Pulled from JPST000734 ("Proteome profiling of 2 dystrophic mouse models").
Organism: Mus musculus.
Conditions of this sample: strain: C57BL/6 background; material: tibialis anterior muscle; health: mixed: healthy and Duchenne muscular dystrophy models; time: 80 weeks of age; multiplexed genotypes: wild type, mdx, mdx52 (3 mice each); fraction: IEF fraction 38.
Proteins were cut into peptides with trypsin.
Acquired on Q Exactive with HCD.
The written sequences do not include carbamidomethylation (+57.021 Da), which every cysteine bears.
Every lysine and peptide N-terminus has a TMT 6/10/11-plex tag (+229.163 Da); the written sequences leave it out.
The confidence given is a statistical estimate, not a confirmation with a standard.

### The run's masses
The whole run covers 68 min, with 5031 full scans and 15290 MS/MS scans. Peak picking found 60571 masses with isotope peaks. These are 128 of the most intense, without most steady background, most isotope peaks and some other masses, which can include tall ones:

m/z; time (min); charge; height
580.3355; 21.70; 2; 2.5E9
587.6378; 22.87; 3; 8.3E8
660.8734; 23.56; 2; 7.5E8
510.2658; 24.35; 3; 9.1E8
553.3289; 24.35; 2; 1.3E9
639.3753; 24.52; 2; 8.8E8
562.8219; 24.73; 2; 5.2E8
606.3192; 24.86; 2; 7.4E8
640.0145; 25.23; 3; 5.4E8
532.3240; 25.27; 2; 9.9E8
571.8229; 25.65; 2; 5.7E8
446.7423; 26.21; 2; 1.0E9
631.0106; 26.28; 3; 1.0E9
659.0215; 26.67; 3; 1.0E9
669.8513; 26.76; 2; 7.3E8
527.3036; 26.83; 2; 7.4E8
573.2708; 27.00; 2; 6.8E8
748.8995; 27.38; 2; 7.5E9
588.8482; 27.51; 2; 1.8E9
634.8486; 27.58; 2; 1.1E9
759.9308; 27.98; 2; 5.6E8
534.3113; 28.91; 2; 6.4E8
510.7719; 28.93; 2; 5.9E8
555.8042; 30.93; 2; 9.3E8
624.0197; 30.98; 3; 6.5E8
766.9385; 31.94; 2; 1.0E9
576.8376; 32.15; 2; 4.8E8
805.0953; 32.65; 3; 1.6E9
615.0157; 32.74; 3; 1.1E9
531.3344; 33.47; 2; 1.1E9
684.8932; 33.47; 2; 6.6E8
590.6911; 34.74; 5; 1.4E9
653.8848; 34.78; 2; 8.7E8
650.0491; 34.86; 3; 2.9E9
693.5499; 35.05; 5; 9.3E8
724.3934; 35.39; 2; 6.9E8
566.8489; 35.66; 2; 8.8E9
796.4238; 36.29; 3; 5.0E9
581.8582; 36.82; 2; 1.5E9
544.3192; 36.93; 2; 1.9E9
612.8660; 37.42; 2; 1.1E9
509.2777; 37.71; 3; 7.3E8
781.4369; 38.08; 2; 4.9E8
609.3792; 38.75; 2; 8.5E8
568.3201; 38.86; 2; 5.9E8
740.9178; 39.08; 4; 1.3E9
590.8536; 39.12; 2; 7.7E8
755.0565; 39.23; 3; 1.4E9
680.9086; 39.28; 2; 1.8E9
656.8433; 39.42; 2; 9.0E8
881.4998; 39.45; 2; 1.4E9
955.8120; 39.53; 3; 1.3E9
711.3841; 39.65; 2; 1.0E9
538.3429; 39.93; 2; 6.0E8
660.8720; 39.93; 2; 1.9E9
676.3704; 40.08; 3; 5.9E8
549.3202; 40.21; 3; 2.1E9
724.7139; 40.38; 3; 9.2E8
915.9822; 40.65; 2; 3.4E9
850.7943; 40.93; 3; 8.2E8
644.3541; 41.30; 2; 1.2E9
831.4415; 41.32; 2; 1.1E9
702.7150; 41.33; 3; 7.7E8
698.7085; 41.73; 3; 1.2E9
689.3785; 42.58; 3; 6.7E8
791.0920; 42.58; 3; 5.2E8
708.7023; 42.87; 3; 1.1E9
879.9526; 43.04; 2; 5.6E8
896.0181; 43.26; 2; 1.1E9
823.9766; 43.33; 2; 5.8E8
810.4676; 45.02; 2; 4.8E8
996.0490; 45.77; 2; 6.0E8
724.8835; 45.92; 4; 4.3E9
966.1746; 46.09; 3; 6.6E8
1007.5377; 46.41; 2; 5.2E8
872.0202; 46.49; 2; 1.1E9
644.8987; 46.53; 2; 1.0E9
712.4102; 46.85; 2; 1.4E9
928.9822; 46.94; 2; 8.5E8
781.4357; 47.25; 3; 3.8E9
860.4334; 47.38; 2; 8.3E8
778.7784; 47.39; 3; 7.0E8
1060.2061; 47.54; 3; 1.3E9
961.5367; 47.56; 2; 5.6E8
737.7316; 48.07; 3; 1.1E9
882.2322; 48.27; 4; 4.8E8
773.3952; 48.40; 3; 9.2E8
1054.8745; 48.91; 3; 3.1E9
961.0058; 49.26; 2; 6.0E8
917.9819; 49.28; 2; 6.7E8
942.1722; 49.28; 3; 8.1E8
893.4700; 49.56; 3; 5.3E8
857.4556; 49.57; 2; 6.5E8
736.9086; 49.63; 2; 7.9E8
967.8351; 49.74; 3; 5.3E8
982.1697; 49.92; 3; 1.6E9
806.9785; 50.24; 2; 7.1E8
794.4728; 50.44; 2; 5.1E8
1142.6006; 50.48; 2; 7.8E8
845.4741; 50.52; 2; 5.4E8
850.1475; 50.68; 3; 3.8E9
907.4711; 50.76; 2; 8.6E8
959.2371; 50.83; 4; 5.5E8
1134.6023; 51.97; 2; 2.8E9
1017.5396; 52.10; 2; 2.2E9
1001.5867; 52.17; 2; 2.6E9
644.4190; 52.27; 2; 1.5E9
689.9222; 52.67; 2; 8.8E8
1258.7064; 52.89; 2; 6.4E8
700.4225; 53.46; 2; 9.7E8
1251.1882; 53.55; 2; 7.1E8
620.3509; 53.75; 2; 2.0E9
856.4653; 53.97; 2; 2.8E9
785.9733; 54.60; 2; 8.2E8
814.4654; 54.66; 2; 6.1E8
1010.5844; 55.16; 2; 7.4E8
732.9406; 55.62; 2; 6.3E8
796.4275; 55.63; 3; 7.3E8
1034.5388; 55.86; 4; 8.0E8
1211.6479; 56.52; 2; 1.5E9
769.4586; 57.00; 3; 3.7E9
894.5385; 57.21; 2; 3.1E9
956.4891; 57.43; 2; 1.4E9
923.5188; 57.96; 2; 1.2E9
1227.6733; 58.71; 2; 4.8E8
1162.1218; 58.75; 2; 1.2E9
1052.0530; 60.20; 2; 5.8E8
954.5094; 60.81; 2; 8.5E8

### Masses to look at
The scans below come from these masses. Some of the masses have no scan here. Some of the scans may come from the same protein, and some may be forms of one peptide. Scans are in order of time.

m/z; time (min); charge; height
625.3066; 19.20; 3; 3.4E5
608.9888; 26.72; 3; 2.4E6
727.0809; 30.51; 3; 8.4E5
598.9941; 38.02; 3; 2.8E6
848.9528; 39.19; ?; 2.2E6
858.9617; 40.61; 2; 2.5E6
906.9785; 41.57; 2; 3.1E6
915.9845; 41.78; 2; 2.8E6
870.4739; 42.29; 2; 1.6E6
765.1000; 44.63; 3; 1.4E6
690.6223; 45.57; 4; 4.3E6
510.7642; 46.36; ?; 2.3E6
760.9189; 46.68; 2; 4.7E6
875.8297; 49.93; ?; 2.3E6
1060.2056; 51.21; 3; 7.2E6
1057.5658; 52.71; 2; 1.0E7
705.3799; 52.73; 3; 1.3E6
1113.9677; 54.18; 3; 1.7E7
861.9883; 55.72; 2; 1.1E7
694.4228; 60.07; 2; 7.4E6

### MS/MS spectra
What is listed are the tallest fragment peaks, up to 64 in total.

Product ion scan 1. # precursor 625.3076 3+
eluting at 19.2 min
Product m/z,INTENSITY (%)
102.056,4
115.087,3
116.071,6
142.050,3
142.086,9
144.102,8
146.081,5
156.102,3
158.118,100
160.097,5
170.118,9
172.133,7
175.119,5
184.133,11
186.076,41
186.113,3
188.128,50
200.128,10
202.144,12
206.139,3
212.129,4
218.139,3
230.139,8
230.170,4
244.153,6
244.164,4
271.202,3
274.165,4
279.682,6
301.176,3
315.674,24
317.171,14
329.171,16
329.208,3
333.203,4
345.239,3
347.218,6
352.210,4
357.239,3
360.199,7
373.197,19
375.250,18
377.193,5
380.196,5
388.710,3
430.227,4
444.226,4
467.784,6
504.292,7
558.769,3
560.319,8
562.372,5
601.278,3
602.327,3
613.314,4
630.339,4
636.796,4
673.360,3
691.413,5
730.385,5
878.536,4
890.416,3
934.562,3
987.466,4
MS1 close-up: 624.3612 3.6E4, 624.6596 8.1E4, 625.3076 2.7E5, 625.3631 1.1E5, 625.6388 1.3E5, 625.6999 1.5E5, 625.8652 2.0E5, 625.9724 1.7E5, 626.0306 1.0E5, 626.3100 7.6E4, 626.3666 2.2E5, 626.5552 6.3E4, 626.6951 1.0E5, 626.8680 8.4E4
First choice: REDEQPCGALEGQR (0.90)
Assigned peaks: 175.12 -> y(1) | 360.20 -> y(3) | 602.33 -> y(5) | 673.36 -> y(6) | 730.39 -> y(7) | 890.42 -> y(8) | 987.47 -> y(9) | 630.34 -> b(3) | 315.67 -> b(3)^2 | 380.20 -> b(4)^2 | 444.23 -> b(5)^2 | 601.28 -> b(8)^2 | 636.80 -> b(9)^2 | 613.31 -> b(3)-17 | 102.06 -> imm. E | 230.17 -> whole tag

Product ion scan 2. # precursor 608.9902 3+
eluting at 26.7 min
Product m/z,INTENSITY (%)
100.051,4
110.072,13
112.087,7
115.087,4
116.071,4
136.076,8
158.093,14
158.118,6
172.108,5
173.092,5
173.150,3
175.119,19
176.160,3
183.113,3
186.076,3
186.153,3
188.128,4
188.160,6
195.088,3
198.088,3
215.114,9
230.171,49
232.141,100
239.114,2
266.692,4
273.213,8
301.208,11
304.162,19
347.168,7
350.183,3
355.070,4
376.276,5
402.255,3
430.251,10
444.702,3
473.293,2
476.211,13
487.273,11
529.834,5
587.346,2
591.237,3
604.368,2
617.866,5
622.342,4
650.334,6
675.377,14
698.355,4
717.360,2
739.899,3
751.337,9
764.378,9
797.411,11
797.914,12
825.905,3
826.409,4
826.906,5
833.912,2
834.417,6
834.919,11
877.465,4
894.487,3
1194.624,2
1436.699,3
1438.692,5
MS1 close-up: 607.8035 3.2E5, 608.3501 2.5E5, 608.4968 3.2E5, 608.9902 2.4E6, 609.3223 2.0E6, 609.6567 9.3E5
First choice: AEGYNLKDEDGR (0.99)
Assigned peaks: 175.12 -> y(1) | 232.14 -> y(2) | 347.17 -> y(3) | 476.21 -> y(4) | 591.24 -> y(5) | 698.36 -> y(10)^2 | 301.21 -> b(1) | 430.25 -> b(2) | 487.27 -> b(3) | 650.33 -> b(4) | 764.38 -> b(5) | 877.47 -> b(6) | 617.87 -> b(7)^2 | 675.38 -> b(8)^2 | 739.90 -> b(9)^2 | 797.41 -> b(10)^2 | 158.09 -> y(1)-17 | 215.11 -> y(2)-17 | 273.21 -> a(1) | 402.26 -> a(2) | 622.34 -> a(4) | 473.29 -> int(KD) | 717.36 -> int(KDED) | 112.09 -> imm. R-17 | 136.08 -> imm. Y | 230.17 -> whole tag | 797.91 -> b(10)^2 M+1

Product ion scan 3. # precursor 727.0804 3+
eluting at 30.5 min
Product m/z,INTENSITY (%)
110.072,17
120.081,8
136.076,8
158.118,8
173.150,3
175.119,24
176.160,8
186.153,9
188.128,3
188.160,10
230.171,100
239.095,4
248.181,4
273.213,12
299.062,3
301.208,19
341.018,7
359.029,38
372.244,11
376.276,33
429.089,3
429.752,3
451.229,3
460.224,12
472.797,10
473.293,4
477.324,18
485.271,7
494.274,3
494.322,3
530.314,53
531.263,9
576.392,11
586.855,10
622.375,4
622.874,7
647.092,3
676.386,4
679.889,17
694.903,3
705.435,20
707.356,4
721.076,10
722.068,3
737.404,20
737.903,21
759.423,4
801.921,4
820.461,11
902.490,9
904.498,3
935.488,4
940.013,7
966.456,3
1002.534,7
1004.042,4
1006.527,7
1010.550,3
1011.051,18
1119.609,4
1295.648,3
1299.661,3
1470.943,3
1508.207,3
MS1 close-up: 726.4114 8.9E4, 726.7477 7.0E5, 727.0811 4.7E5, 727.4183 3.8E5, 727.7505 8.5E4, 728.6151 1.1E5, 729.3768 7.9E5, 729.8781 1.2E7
First choice: AATNKDIADDEVTK via the M+1 peak (0.99)
Assigned peaks: 376.28 -> y(1) | 477.32 -> y(2) | 576.39 -> y(3) | 705.44 -> y(4) | 820.46 -> y(5) | 935.49 -> y(6) | 1006.53 -> y(7) | 1119.61 -> y(8) | 301.21 -> b(1) | 372.24 -> b(2) | 473.29 -> b(3) | 472.80 -> b(5)^2 | 530.31 -> b(6)^2 | 586.86 -> b(7)^2 | 622.38 -> b(8)^2 | 679.89 -> b(9)^2 | 737.40 -> b(10)^2 | 801.92 -> b(11)^2 | 273.21 -> a(1) | 721.08 -> precursor-17^3 | 230.17 -> whole tag | 622.87 -> b(8)^2 M+1 | 737.90 -> b(10)^2 M+1

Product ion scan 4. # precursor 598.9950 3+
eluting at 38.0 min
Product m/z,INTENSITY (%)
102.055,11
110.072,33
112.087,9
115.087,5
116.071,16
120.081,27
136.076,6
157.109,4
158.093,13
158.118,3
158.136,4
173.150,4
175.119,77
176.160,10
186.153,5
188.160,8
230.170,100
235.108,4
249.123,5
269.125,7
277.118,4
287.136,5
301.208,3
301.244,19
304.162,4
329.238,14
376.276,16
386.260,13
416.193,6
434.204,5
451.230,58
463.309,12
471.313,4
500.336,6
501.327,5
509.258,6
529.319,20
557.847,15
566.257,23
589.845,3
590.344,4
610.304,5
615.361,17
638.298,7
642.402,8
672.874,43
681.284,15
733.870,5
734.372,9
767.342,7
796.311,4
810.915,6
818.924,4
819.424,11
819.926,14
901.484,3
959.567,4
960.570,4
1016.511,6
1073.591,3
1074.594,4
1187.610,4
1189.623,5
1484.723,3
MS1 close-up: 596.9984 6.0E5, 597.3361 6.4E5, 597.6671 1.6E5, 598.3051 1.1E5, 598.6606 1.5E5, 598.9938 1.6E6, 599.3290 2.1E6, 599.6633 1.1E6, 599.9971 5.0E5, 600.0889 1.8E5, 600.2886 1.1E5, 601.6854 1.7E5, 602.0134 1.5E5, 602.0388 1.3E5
First choice: VGE(+14.02)LKDDDFER (0.90)
Assigned peaks: 175.12 -> y(1) | 304.16 -> y(2) | 451.23 -> y(3) | 566.26 -> y(4) | 681.28 -> y(5) | 796.31 -> y(6) | 733.87 -> y(10)^2 | 329.24 -> b(1) | 386.26 -> b(2) | 529.32 -> b(3) | 642.40 -> b(4) | 500.34 -> b(5)^2 | 557.85 -> b(6)^2 | 615.36 -> b(7)^2 | 672.87 -> b(8)^2 | 157.11 -> y(1)-18 | 158.09 -> y(1)-17 | 287.14 -> y(2)-17 | 434.20 -> y(3)-17 | 301.24 -> a(1) | 501.33 -> a(3) | 249.12 -> int(FE-28) | 277.12 -> int(FE) | 102.06 -> imm. E | 112.09 -> imm. R-17 | 120.08 -> imm. F | 230.17 -> whole tag | 734.37 -> y(10)^2 M+1

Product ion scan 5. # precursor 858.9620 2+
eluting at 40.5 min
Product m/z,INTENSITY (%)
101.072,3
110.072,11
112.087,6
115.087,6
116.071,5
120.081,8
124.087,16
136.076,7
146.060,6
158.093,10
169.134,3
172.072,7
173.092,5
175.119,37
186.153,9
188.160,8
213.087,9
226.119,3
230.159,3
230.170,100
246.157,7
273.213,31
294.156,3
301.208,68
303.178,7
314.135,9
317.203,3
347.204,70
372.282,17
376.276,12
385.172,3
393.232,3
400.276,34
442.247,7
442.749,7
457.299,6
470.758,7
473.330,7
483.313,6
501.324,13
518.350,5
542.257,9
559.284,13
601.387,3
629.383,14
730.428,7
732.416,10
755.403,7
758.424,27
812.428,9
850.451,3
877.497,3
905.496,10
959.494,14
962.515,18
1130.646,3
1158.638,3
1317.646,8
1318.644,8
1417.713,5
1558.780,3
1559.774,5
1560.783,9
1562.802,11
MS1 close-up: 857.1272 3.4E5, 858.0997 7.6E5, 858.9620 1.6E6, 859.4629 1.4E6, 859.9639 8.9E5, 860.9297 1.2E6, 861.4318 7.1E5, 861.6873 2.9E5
First choice: AVTQEFGPVPDTAR (0.99)
Assigned peaks: 175.12 -> y(1) | 246.16 -> y(2) | 347.20 -> y(3) | 559.28 -> y(5) | 755.40 -> y(7) | 812.43 -> y(8) | 959.49 -> y(9) | 1317.65 -> y(12) | 301.21 -> b(1) | 400.28 -> b(2) | 501.32 -> b(3) | 629.38 -> b(4) | 758.42 -> b(5) | 905.50 -> b(6) | 962.52 -> b(7) | 1158.64 -> b(9) | 158.09 -> y(1)-17 | 542.26 -> y(5)-17 | 483.31 -> b(3)-18 | 273.21 -> a(1) | 372.28 -> a(2) | 473.33 -> a(3) | 601.39 -> a(4) | 730.43 -> a(5) | 877.50 -> a(6) | 1130.65 -> a(9) | 850.45 -> precursor-17^2 | 173.09 -> int(TA) | 213.09 -> int(PD) | 314.14 -> int(PDT) | 385.17 -> int(PDTA) | 101.07 -> imm. Q | 112.09 -> imm. R-17 | 120.08 -> imm. F | 230.17 -> whole tag | 1318.64 -> y(12) M+1

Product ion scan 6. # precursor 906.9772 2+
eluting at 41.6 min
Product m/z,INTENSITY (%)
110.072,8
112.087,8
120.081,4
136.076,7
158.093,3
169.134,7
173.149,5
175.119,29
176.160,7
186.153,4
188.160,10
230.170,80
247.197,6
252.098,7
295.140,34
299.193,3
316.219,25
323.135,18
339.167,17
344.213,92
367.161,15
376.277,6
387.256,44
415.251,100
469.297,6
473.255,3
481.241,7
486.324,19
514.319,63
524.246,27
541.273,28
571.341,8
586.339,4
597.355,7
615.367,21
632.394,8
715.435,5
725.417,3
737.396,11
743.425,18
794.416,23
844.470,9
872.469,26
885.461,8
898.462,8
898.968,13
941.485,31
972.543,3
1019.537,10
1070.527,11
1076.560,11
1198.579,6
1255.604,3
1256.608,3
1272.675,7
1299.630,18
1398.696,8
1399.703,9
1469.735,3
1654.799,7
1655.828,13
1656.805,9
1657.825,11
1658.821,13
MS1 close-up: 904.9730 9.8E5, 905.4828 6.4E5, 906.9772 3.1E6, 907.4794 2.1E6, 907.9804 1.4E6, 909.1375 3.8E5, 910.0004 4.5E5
First choice: NAVTQEFGPVPD(-18.01)TAR (0.80) / NAVTQEFGPVPDT(-18.01)AR (0.10) / something else (0.10)
Positional isomers that this scan does not fully resolve.
Assigned peaks under the best match: 175.12 -> y(1) | 541.27 -> y(5) | 737.40 -> y(7) | 794.42 -> y(8) | 941.49 -> y(9) | 1070.53 -> y(10) | 1198.58 -> y(11) | 1299.63 -> y(12) | 1398.70 -> y(13) | 1469.74 -> y(14) | 344.21 -> b(1) | 415.25 -> b(2) | 514.32 -> b(3) | 615.37 -> b(4) | 743.43 -> b(5) | 872.47 -> b(6) | 1019.54 -> b(7) | 1076.56 -> b(8) | 1272.68 -> b(10) | 158.09 -> y(1)-17 | 524.25 -> y(5)-17 | 597.36 -> b(4)-18 | 725.42 -> b(5)-18 | 316.22 -> a(1) | 387.26 -> a(2) | 486.32 -> a(3) | 715.44 -> a(5) | 844.47 -> a(6) | 898.46 -> precursor-17^2 | 367.16 -> int(PD(-18.01)TA) | 112.09 -> imm. R-17 | 120.08 -> imm. F | 230.17 -> whole tag | 898.97 -> precursor-17^2 M+1 | 1399.70 -> y(13) M+1

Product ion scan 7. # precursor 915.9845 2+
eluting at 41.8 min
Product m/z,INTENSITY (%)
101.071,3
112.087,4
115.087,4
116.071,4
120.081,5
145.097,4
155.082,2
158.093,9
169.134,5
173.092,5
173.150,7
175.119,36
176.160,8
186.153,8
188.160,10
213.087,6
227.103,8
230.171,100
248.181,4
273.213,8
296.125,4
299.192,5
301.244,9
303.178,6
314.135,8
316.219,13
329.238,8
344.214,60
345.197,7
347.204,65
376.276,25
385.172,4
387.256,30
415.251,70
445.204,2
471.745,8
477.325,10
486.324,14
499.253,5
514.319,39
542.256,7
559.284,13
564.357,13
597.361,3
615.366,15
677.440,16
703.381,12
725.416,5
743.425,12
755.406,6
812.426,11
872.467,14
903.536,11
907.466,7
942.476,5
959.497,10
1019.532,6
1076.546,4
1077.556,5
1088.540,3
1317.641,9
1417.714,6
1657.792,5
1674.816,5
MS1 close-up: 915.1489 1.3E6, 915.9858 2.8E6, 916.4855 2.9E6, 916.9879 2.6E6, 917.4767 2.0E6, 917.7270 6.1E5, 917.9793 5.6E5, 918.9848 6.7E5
Compared with scan 5, the neutral mass is about 114.05 Da heavier. Recurring here: that scan's y(1), y(3), y(5), y(7), y(8), y(9) and y(12). Moved by the same mass: scan 5's b(1) to 415.25 (b(2) here), b(2) to 514.32 (b(3) here), b(3) to 615.37 (b(4) here), b(4) to 743.43 (b(5) here), b(5) to 872.47 (b(6) here).
First choice: NAVTQEFGPVPDTAR (0.99)
Assigned peaks: 175.12 -> y(1) | 347.20 -> y(3) | 559.28 -> y(5) | 755.41 -> y(7) | 812.43 -> y(8) | 959.50 -> y(9) | 1088.54 -> y(10) | 1317.64 -> y(12) | 344.21 -> b(1) | 415.25 -> b(2) | 514.32 -> b(3) | 615.37 -> b(4) | 743.43 -> b(5) | 872.47 -> b(6) | 1019.53 -> b(7) | 158.09 -> y(1)-17 | 445.20 -> y(4)-17 | 542.26 -> y(5)-17 | 942.48 -> y(9)-17 | 597.36 -> b(4)-18 | 725.42 -> b(5)-18 | 316.22 -> a(1) | 387.26 -> a(2) | 486.32 -> a(3) | 907.47 -> precursor-17^2 | 145.10 -> int(TA-28) | 155.08 -> int(GP) | 173.09 -> int(TA) | 213.09 -> int(PD) | 296.13 -> int(PDT-18) | 314.14 -> int(PDT) | 385.17 -> int(PDTA) | 101.07 -> imm. Q | 112.09 -> imm. R-17 | 120.08 -> imm. F | 230.17 -> whole tag

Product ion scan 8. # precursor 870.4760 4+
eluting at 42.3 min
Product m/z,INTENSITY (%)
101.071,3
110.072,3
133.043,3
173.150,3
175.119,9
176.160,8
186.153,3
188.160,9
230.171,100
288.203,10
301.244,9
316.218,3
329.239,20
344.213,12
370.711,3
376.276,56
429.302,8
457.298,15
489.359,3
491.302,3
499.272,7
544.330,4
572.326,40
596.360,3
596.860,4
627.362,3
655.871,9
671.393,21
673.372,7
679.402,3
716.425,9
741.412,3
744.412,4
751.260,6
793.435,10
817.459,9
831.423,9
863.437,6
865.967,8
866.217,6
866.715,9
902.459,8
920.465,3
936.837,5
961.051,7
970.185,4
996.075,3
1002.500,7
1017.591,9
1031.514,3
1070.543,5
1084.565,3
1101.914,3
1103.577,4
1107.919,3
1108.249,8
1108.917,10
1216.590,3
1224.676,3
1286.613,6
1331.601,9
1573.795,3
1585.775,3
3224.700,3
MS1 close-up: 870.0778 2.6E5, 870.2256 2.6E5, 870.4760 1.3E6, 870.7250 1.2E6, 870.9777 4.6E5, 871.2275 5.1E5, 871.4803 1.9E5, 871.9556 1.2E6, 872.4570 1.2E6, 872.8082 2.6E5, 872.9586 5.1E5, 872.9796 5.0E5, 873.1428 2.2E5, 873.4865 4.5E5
First choice: VQDVCAQGEDILNKEETQNKDK via the M+1 peak (0.99)
Assigned peaks: 376.28 -> y(1) | 491.30 -> y(2) | 596.36 -> y(6)^2 | 961.05 -> y(10)^2 | 1017.59 -> y(11)^2 | 716.43 -> y(12)^3 | 1224.68 -> y(15)^2 | 329.24 -> b(1) | 457.30 -> b(2) | 572.33 -> b(3) | 671.39 -> b(4) | 831.42 -> b(5) | 902.46 -> b(6) | 1216.59 -> b(9) | 1331.60 -> b(10) | 301.24 -> a(1) | 429.30 -> a(2) | 544.33 -> a(3) | 865.97 -> precursor-17^4 | 101.07 -> imm. Q | 133.04 -> imm. C(cam) | 230.17 -> whole tag | 596.86 -> y(6)^2 M+1 | 866.22 -> precursor-17^4 M+1

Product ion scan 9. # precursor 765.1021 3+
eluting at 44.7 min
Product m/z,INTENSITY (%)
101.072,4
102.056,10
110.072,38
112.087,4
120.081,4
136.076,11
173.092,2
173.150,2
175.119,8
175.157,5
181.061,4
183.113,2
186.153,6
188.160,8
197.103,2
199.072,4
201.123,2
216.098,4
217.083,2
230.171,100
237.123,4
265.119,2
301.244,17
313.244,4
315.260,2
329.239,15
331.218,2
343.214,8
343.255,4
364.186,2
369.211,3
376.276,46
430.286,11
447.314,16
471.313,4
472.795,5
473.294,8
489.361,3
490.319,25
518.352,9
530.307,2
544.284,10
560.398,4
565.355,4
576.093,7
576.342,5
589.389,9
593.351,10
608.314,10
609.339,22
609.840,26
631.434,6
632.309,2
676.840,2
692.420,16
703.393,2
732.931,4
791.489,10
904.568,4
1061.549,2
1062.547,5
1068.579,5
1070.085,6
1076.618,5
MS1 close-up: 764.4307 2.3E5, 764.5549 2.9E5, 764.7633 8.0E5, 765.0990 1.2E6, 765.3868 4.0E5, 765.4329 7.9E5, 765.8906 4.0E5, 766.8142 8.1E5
First choice: VTYVVIGDGRDEEIAAK (0.99)
Assigned peaks: 376.28 -> y(1) | 447.31 -> y(2) | 518.35 -> y(3) | 631.43 -> y(4) | 609.34 -> y(9)^2 | 329.24 -> b(1) | 430.29 -> b(2) | 593.35 -> b(3) | 692.42 -> b(4) | 791.49 -> b(5) | 904.57 -> b(6) | 1076.62 -> b(8) | 301.24 -> a(1) | 565.36 -> a(3) | 364.19 -> int(TYV) | 102.06 -> imm. E | 112.09 -> imm. R-17 | 136.08 -> imm. Y | 230.17 -> whole tag | 609.84 -> y(9)^2 M+1

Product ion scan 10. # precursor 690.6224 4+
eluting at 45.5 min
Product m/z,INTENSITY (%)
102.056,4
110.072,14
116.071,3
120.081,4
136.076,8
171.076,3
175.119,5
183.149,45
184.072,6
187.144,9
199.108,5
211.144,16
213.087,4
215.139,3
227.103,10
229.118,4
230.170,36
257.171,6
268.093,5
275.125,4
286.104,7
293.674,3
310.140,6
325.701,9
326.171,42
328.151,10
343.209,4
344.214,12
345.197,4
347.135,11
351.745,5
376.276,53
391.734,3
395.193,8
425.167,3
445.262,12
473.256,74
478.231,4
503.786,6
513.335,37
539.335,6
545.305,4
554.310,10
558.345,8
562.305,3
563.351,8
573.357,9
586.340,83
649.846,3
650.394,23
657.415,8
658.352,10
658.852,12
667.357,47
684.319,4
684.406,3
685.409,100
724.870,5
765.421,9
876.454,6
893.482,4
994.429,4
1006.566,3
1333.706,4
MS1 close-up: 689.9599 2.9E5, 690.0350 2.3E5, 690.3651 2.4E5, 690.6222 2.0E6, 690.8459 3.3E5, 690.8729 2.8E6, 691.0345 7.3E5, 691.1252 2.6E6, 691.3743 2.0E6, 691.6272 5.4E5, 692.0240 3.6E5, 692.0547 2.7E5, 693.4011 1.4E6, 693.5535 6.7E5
First choice: NEIVPIDSTLDPETLQDHHK (0.99)
Assigned peaks: 376.28 -> y(1) | 513.34 -> y(2) | 257.17 -> y(2)^2 | 650.39 -> y(3) | 325.70 -> y(3)^2 | 765.42 -> y(4) | 893.48 -> y(5) | 1006.57 -> y(6) | 503.79 -> y(6)^2 | 554.31 -> y(7)^2 | 1333.71 -> y(9) | 667.36 -> y(9)^2 | 724.87 -> y(10)^2 | 344.21 -> b(1) | 473.26 -> b(2) | 586.34 -> b(3) | 685.41 -> b(4) | 876.45 -> y(5)-17 | 545.31 -> y(7)-18^2 | 658.35 -> y(9)-18^2 | 445.26 -> a(2) | 558.35 -> a(3) | 657.42 -> a(4) | 183.15 -> int(PI-28) | 187.14 -> int(TL-28) | 199.11 -> int(PE-28) | 211.14 -> int(PI) | 213.09 -> int(DP) | 215.14 -> int(TL) | 227.10 -> int(PE) | 229.12 -> int(ID) | 275.13 -> int(HH) | 310.14 -> int(PET-18) | 326.17 -> int(PID) | 328.15 -> int(PET) | 684.32 -> int(PETLQD) | 102.06 -> imm. E | 110.07 -> imm. H | 230.17 -> whole tag | 658.85 -> y(9)-18^2 M+1

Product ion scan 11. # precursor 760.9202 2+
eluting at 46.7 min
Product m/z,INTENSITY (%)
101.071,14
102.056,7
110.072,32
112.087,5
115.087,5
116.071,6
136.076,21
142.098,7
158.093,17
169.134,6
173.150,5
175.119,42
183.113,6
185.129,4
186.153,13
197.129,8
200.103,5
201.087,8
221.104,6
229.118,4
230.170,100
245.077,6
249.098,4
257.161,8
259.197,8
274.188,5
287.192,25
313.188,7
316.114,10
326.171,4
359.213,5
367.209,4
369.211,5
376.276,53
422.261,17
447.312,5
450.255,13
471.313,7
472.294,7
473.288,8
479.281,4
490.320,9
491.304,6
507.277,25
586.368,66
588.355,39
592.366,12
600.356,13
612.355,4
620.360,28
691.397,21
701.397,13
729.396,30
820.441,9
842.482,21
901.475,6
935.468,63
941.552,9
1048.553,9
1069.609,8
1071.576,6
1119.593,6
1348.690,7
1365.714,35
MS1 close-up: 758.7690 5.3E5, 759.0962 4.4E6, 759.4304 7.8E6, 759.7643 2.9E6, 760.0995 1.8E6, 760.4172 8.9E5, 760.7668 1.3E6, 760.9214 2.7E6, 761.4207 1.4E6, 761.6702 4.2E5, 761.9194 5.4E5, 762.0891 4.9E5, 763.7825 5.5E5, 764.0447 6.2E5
First choice: GYGLAEDLAQVR (0.99)
Assigned peaks: 175.12 -> y(1) | 274.19 -> y(2) | 473.29 -> y(4) | 586.37 -> y(5) | 701.40 -> y(6) | 901.48 -> y(8) | 1071.58 -> y(10) | 287.19 -> b(1) | 450.26 -> b(2) | 507.28 -> b(3) | 620.36 -> b(4) | 691.40 -> b(5) | 820.44 -> b(6) | 935.47 -> b(7) | 1048.55 -> b(8) | 1119.59 -> b(9) | 158.09 -> y(1)-17 | 257.16 -> y(2)-17 | 259.20 -> a(1) | 422.26 -> a(2) | 479.28 -> a(3) | 592.37 -> a(4) | 185.13 -> int(LA) | 200.10 -> int(AQ) | 201.09 -> int(AE) | 229.12 -> int(DL) | 245.08 -> int(ED) | 313.19 -> int(LAQ) | 316.11 -> int(AED) | 101.07 -> imm. Q | 102.06 -> imm. E | 112.09 -> imm. R-17 | 136.08 -> imm. Y | 230.17 -> whole tag
Likely co-fragmented peptide: ELQELVQYPVEHPDK (3+), giving 376.28 -> y(1) | 472.29 -> b(2) | 491.30 -> y(2) | 588.36 -> y(3) | 600.36 -> b(3) | 729.40 -> b(4) | 842.48 -> b(5) | 941.55 -> b(6) | 1069.61 -> b(7)

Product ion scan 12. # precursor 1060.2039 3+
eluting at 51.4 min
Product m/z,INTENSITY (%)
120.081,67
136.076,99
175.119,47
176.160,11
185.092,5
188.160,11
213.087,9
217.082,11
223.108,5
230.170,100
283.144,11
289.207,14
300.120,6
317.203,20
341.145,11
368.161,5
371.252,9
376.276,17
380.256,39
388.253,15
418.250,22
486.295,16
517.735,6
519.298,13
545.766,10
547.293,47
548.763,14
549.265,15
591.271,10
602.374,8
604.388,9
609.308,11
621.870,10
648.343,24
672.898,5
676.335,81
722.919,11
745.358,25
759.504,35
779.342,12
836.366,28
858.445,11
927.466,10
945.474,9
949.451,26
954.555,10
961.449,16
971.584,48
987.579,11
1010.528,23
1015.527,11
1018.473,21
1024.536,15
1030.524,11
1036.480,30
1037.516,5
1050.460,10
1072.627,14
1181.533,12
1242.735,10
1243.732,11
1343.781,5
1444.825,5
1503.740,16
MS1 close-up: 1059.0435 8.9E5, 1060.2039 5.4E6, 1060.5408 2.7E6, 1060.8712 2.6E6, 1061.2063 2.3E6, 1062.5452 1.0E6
First choice: unidentified

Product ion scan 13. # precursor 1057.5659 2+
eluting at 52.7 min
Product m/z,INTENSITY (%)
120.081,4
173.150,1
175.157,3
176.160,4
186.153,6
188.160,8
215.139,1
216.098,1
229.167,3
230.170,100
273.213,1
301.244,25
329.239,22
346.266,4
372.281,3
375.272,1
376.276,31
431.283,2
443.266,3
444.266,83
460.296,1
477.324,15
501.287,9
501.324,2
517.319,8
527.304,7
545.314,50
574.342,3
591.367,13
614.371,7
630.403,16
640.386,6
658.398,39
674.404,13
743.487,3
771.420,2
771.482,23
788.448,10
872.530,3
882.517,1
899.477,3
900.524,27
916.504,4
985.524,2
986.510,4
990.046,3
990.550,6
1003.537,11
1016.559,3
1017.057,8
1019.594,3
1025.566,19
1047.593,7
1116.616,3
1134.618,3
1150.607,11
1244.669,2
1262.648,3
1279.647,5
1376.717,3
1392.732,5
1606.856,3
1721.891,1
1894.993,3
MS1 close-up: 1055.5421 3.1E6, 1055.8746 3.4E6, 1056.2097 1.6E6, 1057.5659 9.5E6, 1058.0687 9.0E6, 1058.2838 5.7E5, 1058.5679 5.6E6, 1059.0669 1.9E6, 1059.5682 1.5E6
First choice: VDTILEFSQNM(+15.99)NTK (0.99)
Assigned peaks: 376.28 -> y(1) | 477.32 -> y(2) | 591.37 -> y(3) | 329.24 -> b(1) | 444.27 -> b(2) | 545.31 -> b(3) | 658.40 -> b(4) | 771.48 -> b(5) | 900.52 -> b(6) | 1047.59 -> b(7) | 1134.62 -> b(8) | 1376.72 -> b(10) | 460.30 -> y(2)-17 | 574.34 -> y(3)-17 | 674.40 -> y(4)-64 | 788.45 -> y(5)-64 | 916.50 -> y(6)-64 | 1003.54 -> y(7)-64 | 1150.61 -> y(8)-64 | 1279.65 -> y(9)-64 | 1392.73 -> y(10)-64 | 1606.86 -> y(12)-64 | 1721.89 -> y(13)-64 | 527.30 -> b(3)-18 | 640.39 -> b(4)-18 | 882.52 -> b(6)-18 | 1116.62 -> b(8)-18 | 1244.67 -> b(9)-18 | 301.24 -> a(1) | 517.32 -> a(3) | 630.40 -> a(4) | 743.49 -> a(5) | 872.53 -> a(6) | 1019.59 -> a(7) | 1025.57 -> precursor-64^2 | 215.14 -> int(TI) | 216.10 -> int(SQ) | 120.08 -> imm. F | 230.17 -> whole tag

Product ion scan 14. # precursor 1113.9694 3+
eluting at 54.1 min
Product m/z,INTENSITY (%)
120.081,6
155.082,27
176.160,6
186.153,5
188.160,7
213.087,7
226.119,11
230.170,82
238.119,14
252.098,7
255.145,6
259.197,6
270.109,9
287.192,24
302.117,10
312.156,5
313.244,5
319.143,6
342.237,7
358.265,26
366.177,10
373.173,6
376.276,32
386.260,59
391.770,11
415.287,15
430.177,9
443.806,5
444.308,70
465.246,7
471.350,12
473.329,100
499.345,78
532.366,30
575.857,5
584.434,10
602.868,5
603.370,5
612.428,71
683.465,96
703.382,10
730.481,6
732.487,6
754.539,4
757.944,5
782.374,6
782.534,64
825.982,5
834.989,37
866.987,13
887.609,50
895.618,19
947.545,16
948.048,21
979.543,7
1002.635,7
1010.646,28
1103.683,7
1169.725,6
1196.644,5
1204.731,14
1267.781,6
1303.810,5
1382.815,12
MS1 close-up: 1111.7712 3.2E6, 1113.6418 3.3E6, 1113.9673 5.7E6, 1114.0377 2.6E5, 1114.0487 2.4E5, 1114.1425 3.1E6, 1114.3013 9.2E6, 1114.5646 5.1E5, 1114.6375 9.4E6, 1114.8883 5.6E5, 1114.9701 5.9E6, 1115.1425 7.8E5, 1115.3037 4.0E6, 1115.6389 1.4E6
First choice: GVLIAVLDTGVDPGAPGM(+15.99)QVTTDGKPK (0.98)
Assigned peaks: 376.28 -> y(1) | 473.33 -> y(2) | 887.61 -> y(4) | 444.31 -> y(4)^2 | 1002.64 -> y(5) | 1103.68 -> y(6) | 1204.73 -> y(7) | 602.87 -> y(7)^2 | 1303.81 -> y(8) | 866.99 -> y(12)^2 | 979.54 -> y(15)^2 | 287.19 -> b(1) | 386.26 -> b(2) | 499.35 -> b(3) | 612.43 -> b(4) | 683.47 -> b(5) | 782.53 -> b(6) | 895.62 -> b(7) | 1010.65 -> b(8) | 1267.78 -> b(11) | 1382.82 -> b(12) | 834.99 -> y(12)-64^2 | 947.55 -> y(15)-64^2 | 259.20 -> a(1) | 358.27 -> a(2) | 471.35 -> a(3) | 584.43 -> a(4) | 754.54 -> a(6) | 155.08 -> int(PG) | 213.09 -> int(DP) | 226.12 -> int(PGA) | 270.11 -> int(DPG) | 302.12 -> int(PGM(+15.99)) | 312.16 -> int(VDP) | 373.17 -> int(DTGV) | 415.29 -> int(GK) | 430.18 -> int(PGM(+15.99)Q) | 230.17 -> whole tag | 603.37 -> y(7)^2 M+1 | 948.05 -> y(15)-64^2 M+1

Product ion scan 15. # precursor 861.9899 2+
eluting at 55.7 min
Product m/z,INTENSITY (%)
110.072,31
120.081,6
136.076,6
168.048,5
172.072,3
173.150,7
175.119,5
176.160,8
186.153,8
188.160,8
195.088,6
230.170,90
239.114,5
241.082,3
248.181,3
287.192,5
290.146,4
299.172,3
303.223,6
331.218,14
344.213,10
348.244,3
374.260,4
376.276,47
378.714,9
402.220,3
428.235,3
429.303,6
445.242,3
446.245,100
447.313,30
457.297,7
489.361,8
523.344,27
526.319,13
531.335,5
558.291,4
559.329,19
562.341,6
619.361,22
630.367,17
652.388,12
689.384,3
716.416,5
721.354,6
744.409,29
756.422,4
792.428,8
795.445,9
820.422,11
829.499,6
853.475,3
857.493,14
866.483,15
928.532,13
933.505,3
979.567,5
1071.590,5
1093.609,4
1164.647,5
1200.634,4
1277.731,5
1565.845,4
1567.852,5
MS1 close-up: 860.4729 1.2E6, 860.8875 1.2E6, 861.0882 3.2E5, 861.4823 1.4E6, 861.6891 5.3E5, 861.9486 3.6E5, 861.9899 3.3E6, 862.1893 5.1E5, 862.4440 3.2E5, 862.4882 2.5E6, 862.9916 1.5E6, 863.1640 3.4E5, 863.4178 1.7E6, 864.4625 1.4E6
First choice: TDIANLAE(+14.02)EFK (0.90)
Assigned peaks: 376.28 -> y(1) | 523.34 -> y(2) | 652.39 -> y(3) | 795.45 -> y(4) | 866.48 -> y(5) | 979.57 -> y(6) | 1093.61 -> y(7) | 1164.65 -> y(8) | 1277.73 -> y(9) | 331.22 -> b(1) | 446.25 -> b(2) | 559.33 -> b(3) | 630.37 -> b(4) | 744.41 -> b(5) | 857.49 -> b(6) | 928.53 -> b(7) | 1071.59 -> b(8) | 1200.63 -> b(9) | 428.24 -> b(2)-18 | 303.22 -> a(1) | 531.34 -> a(3) | 716.42 -> a(5) | 829.50 -> a(6) | 853.48 -> precursor-17^2 | 299.17 -> int(IAN) | 120.08 -> imm. F | 230.17 -> whole tag

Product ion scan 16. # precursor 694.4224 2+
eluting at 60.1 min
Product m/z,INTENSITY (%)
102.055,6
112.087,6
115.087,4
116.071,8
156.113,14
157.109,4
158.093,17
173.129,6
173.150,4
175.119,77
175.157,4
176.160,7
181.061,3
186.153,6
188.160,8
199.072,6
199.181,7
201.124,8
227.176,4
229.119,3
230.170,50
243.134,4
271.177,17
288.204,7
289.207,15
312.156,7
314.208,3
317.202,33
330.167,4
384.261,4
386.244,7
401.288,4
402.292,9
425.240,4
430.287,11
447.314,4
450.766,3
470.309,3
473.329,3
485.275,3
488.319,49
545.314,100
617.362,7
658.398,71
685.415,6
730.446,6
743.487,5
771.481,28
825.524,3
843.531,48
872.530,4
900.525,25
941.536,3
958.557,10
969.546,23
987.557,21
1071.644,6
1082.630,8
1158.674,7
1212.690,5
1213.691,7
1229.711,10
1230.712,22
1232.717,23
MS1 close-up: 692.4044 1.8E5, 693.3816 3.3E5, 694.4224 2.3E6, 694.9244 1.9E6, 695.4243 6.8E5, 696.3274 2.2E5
First choice: SLDLIESLLR (0.99)
Assigned peaks: 175.12 -> y(1) | 288.20 -> y(2) | 401.29 -> y(3) | 488.32 -> y(4) | 617.36 -> y(5) | 730.45 -> y(6) | 843.53 -> y(7) | 958.56 -> y(8) | 1071.64 -> y(9) | 317.20 -> b(1) | 430.29 -> b(2) | 545.31 -> b(3) | 658.40 -> b(4) | 771.48 -> b(5) | 900.53 -> b(6) | 987.56 -> b(7) | 157.11 -> y(1)-18 | 158.09 -> y(1)-17 | 271.18 -> y(2)-17 | 384.26 -> y(3)-17 | 470.31 -> y(4)-18 | 825.52 -> y(7)-18 | 941.54 -> y(8)-17 | 969.55 -> b(7)-18 | 1082.63 -> b(8)-18 | 289.21 -> a(1) | 402.29 -> a(2) | 743.49 -> a(5) | 872.53 -> a(6) | 685.42 -> precursor-18^2 | 173.13 -> int(SL-28) | 199.18 -> int(LI-28) | 201.12 -> int(SL) | 227.18 -> int(LI) | 229.12 -> int(LD) | 243.13 -> int(IE) | 312.16 -> int(IES-18) | 314.21 -> int(SLL) | 330.17 -> int(IES) | 102.06 -> imm. E | 112.09 -> imm. R-17 | 230.17 -> whole tag

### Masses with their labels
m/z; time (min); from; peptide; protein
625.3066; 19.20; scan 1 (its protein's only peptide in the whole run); REDEQPCGALEGQR; Tceal7 (rests on one peptide)
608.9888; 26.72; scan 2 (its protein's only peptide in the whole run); AEGYNLKDEDGR; Ppp2r2d (rests on one peptide)
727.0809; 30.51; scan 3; AATNKDIADDEVTK via the M+1 peak; Syne1
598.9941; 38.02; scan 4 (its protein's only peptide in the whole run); VGE(+14.02)LKDDDFER; Map2k2 (rests on one peptide)
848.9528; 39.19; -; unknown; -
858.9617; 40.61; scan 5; AVTQEFGPVPDTAR; Aco2
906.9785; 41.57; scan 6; NAVTQEFGPVPD(-18.01)TAR (site uncertain); Aco2
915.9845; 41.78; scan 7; NAVTQEFGPVPDTAR; Aco2
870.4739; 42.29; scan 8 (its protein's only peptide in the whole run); VQDVCAQGEDILNKEETQNKDK via the M+1 peak; Spta1 (rests on one peptide)
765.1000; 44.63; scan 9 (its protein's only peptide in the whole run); VTYVVIGDGRDEEIAAK; Eya3 (rests on one peptide)
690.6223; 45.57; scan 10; NEIVPIDSTLDPETLQDHHK; Syne1
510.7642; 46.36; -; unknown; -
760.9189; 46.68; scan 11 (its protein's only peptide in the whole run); GYGLAEDLAQVR; Svs3a (rests on one peptide)
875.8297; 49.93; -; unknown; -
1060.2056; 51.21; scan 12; unknown; -
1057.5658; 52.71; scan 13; VDTILEFSQNM(+15.99)NTK; Xpo1
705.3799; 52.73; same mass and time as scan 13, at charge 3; VDTILEFSQNM(+15.99)NTK; Xpo1
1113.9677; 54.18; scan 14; GVLIAVLDTGVDPGAPGM(+15.99)QVTTDGKPK; Tpp2
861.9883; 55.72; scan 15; TDIANLAE(+14.02)EFK; Aco2
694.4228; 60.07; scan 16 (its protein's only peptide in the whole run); SLDLIESLLR; Cnot1 (rests on one peptide)

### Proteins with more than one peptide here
- Scans 3 and 10: 2 peptides of Nesprin-1 (Syne1, Q6ZWR6). These scans cover residues 7271-7284 and 8576-8595 of its 8799 residues.
- Scans 5, 6, 7 and 15: 3 peptides of Aconitate hydratase, mitochondrial (Aco2, Q99KI0). These scans cover residues 313-323 and 634-648 of its 780 residues.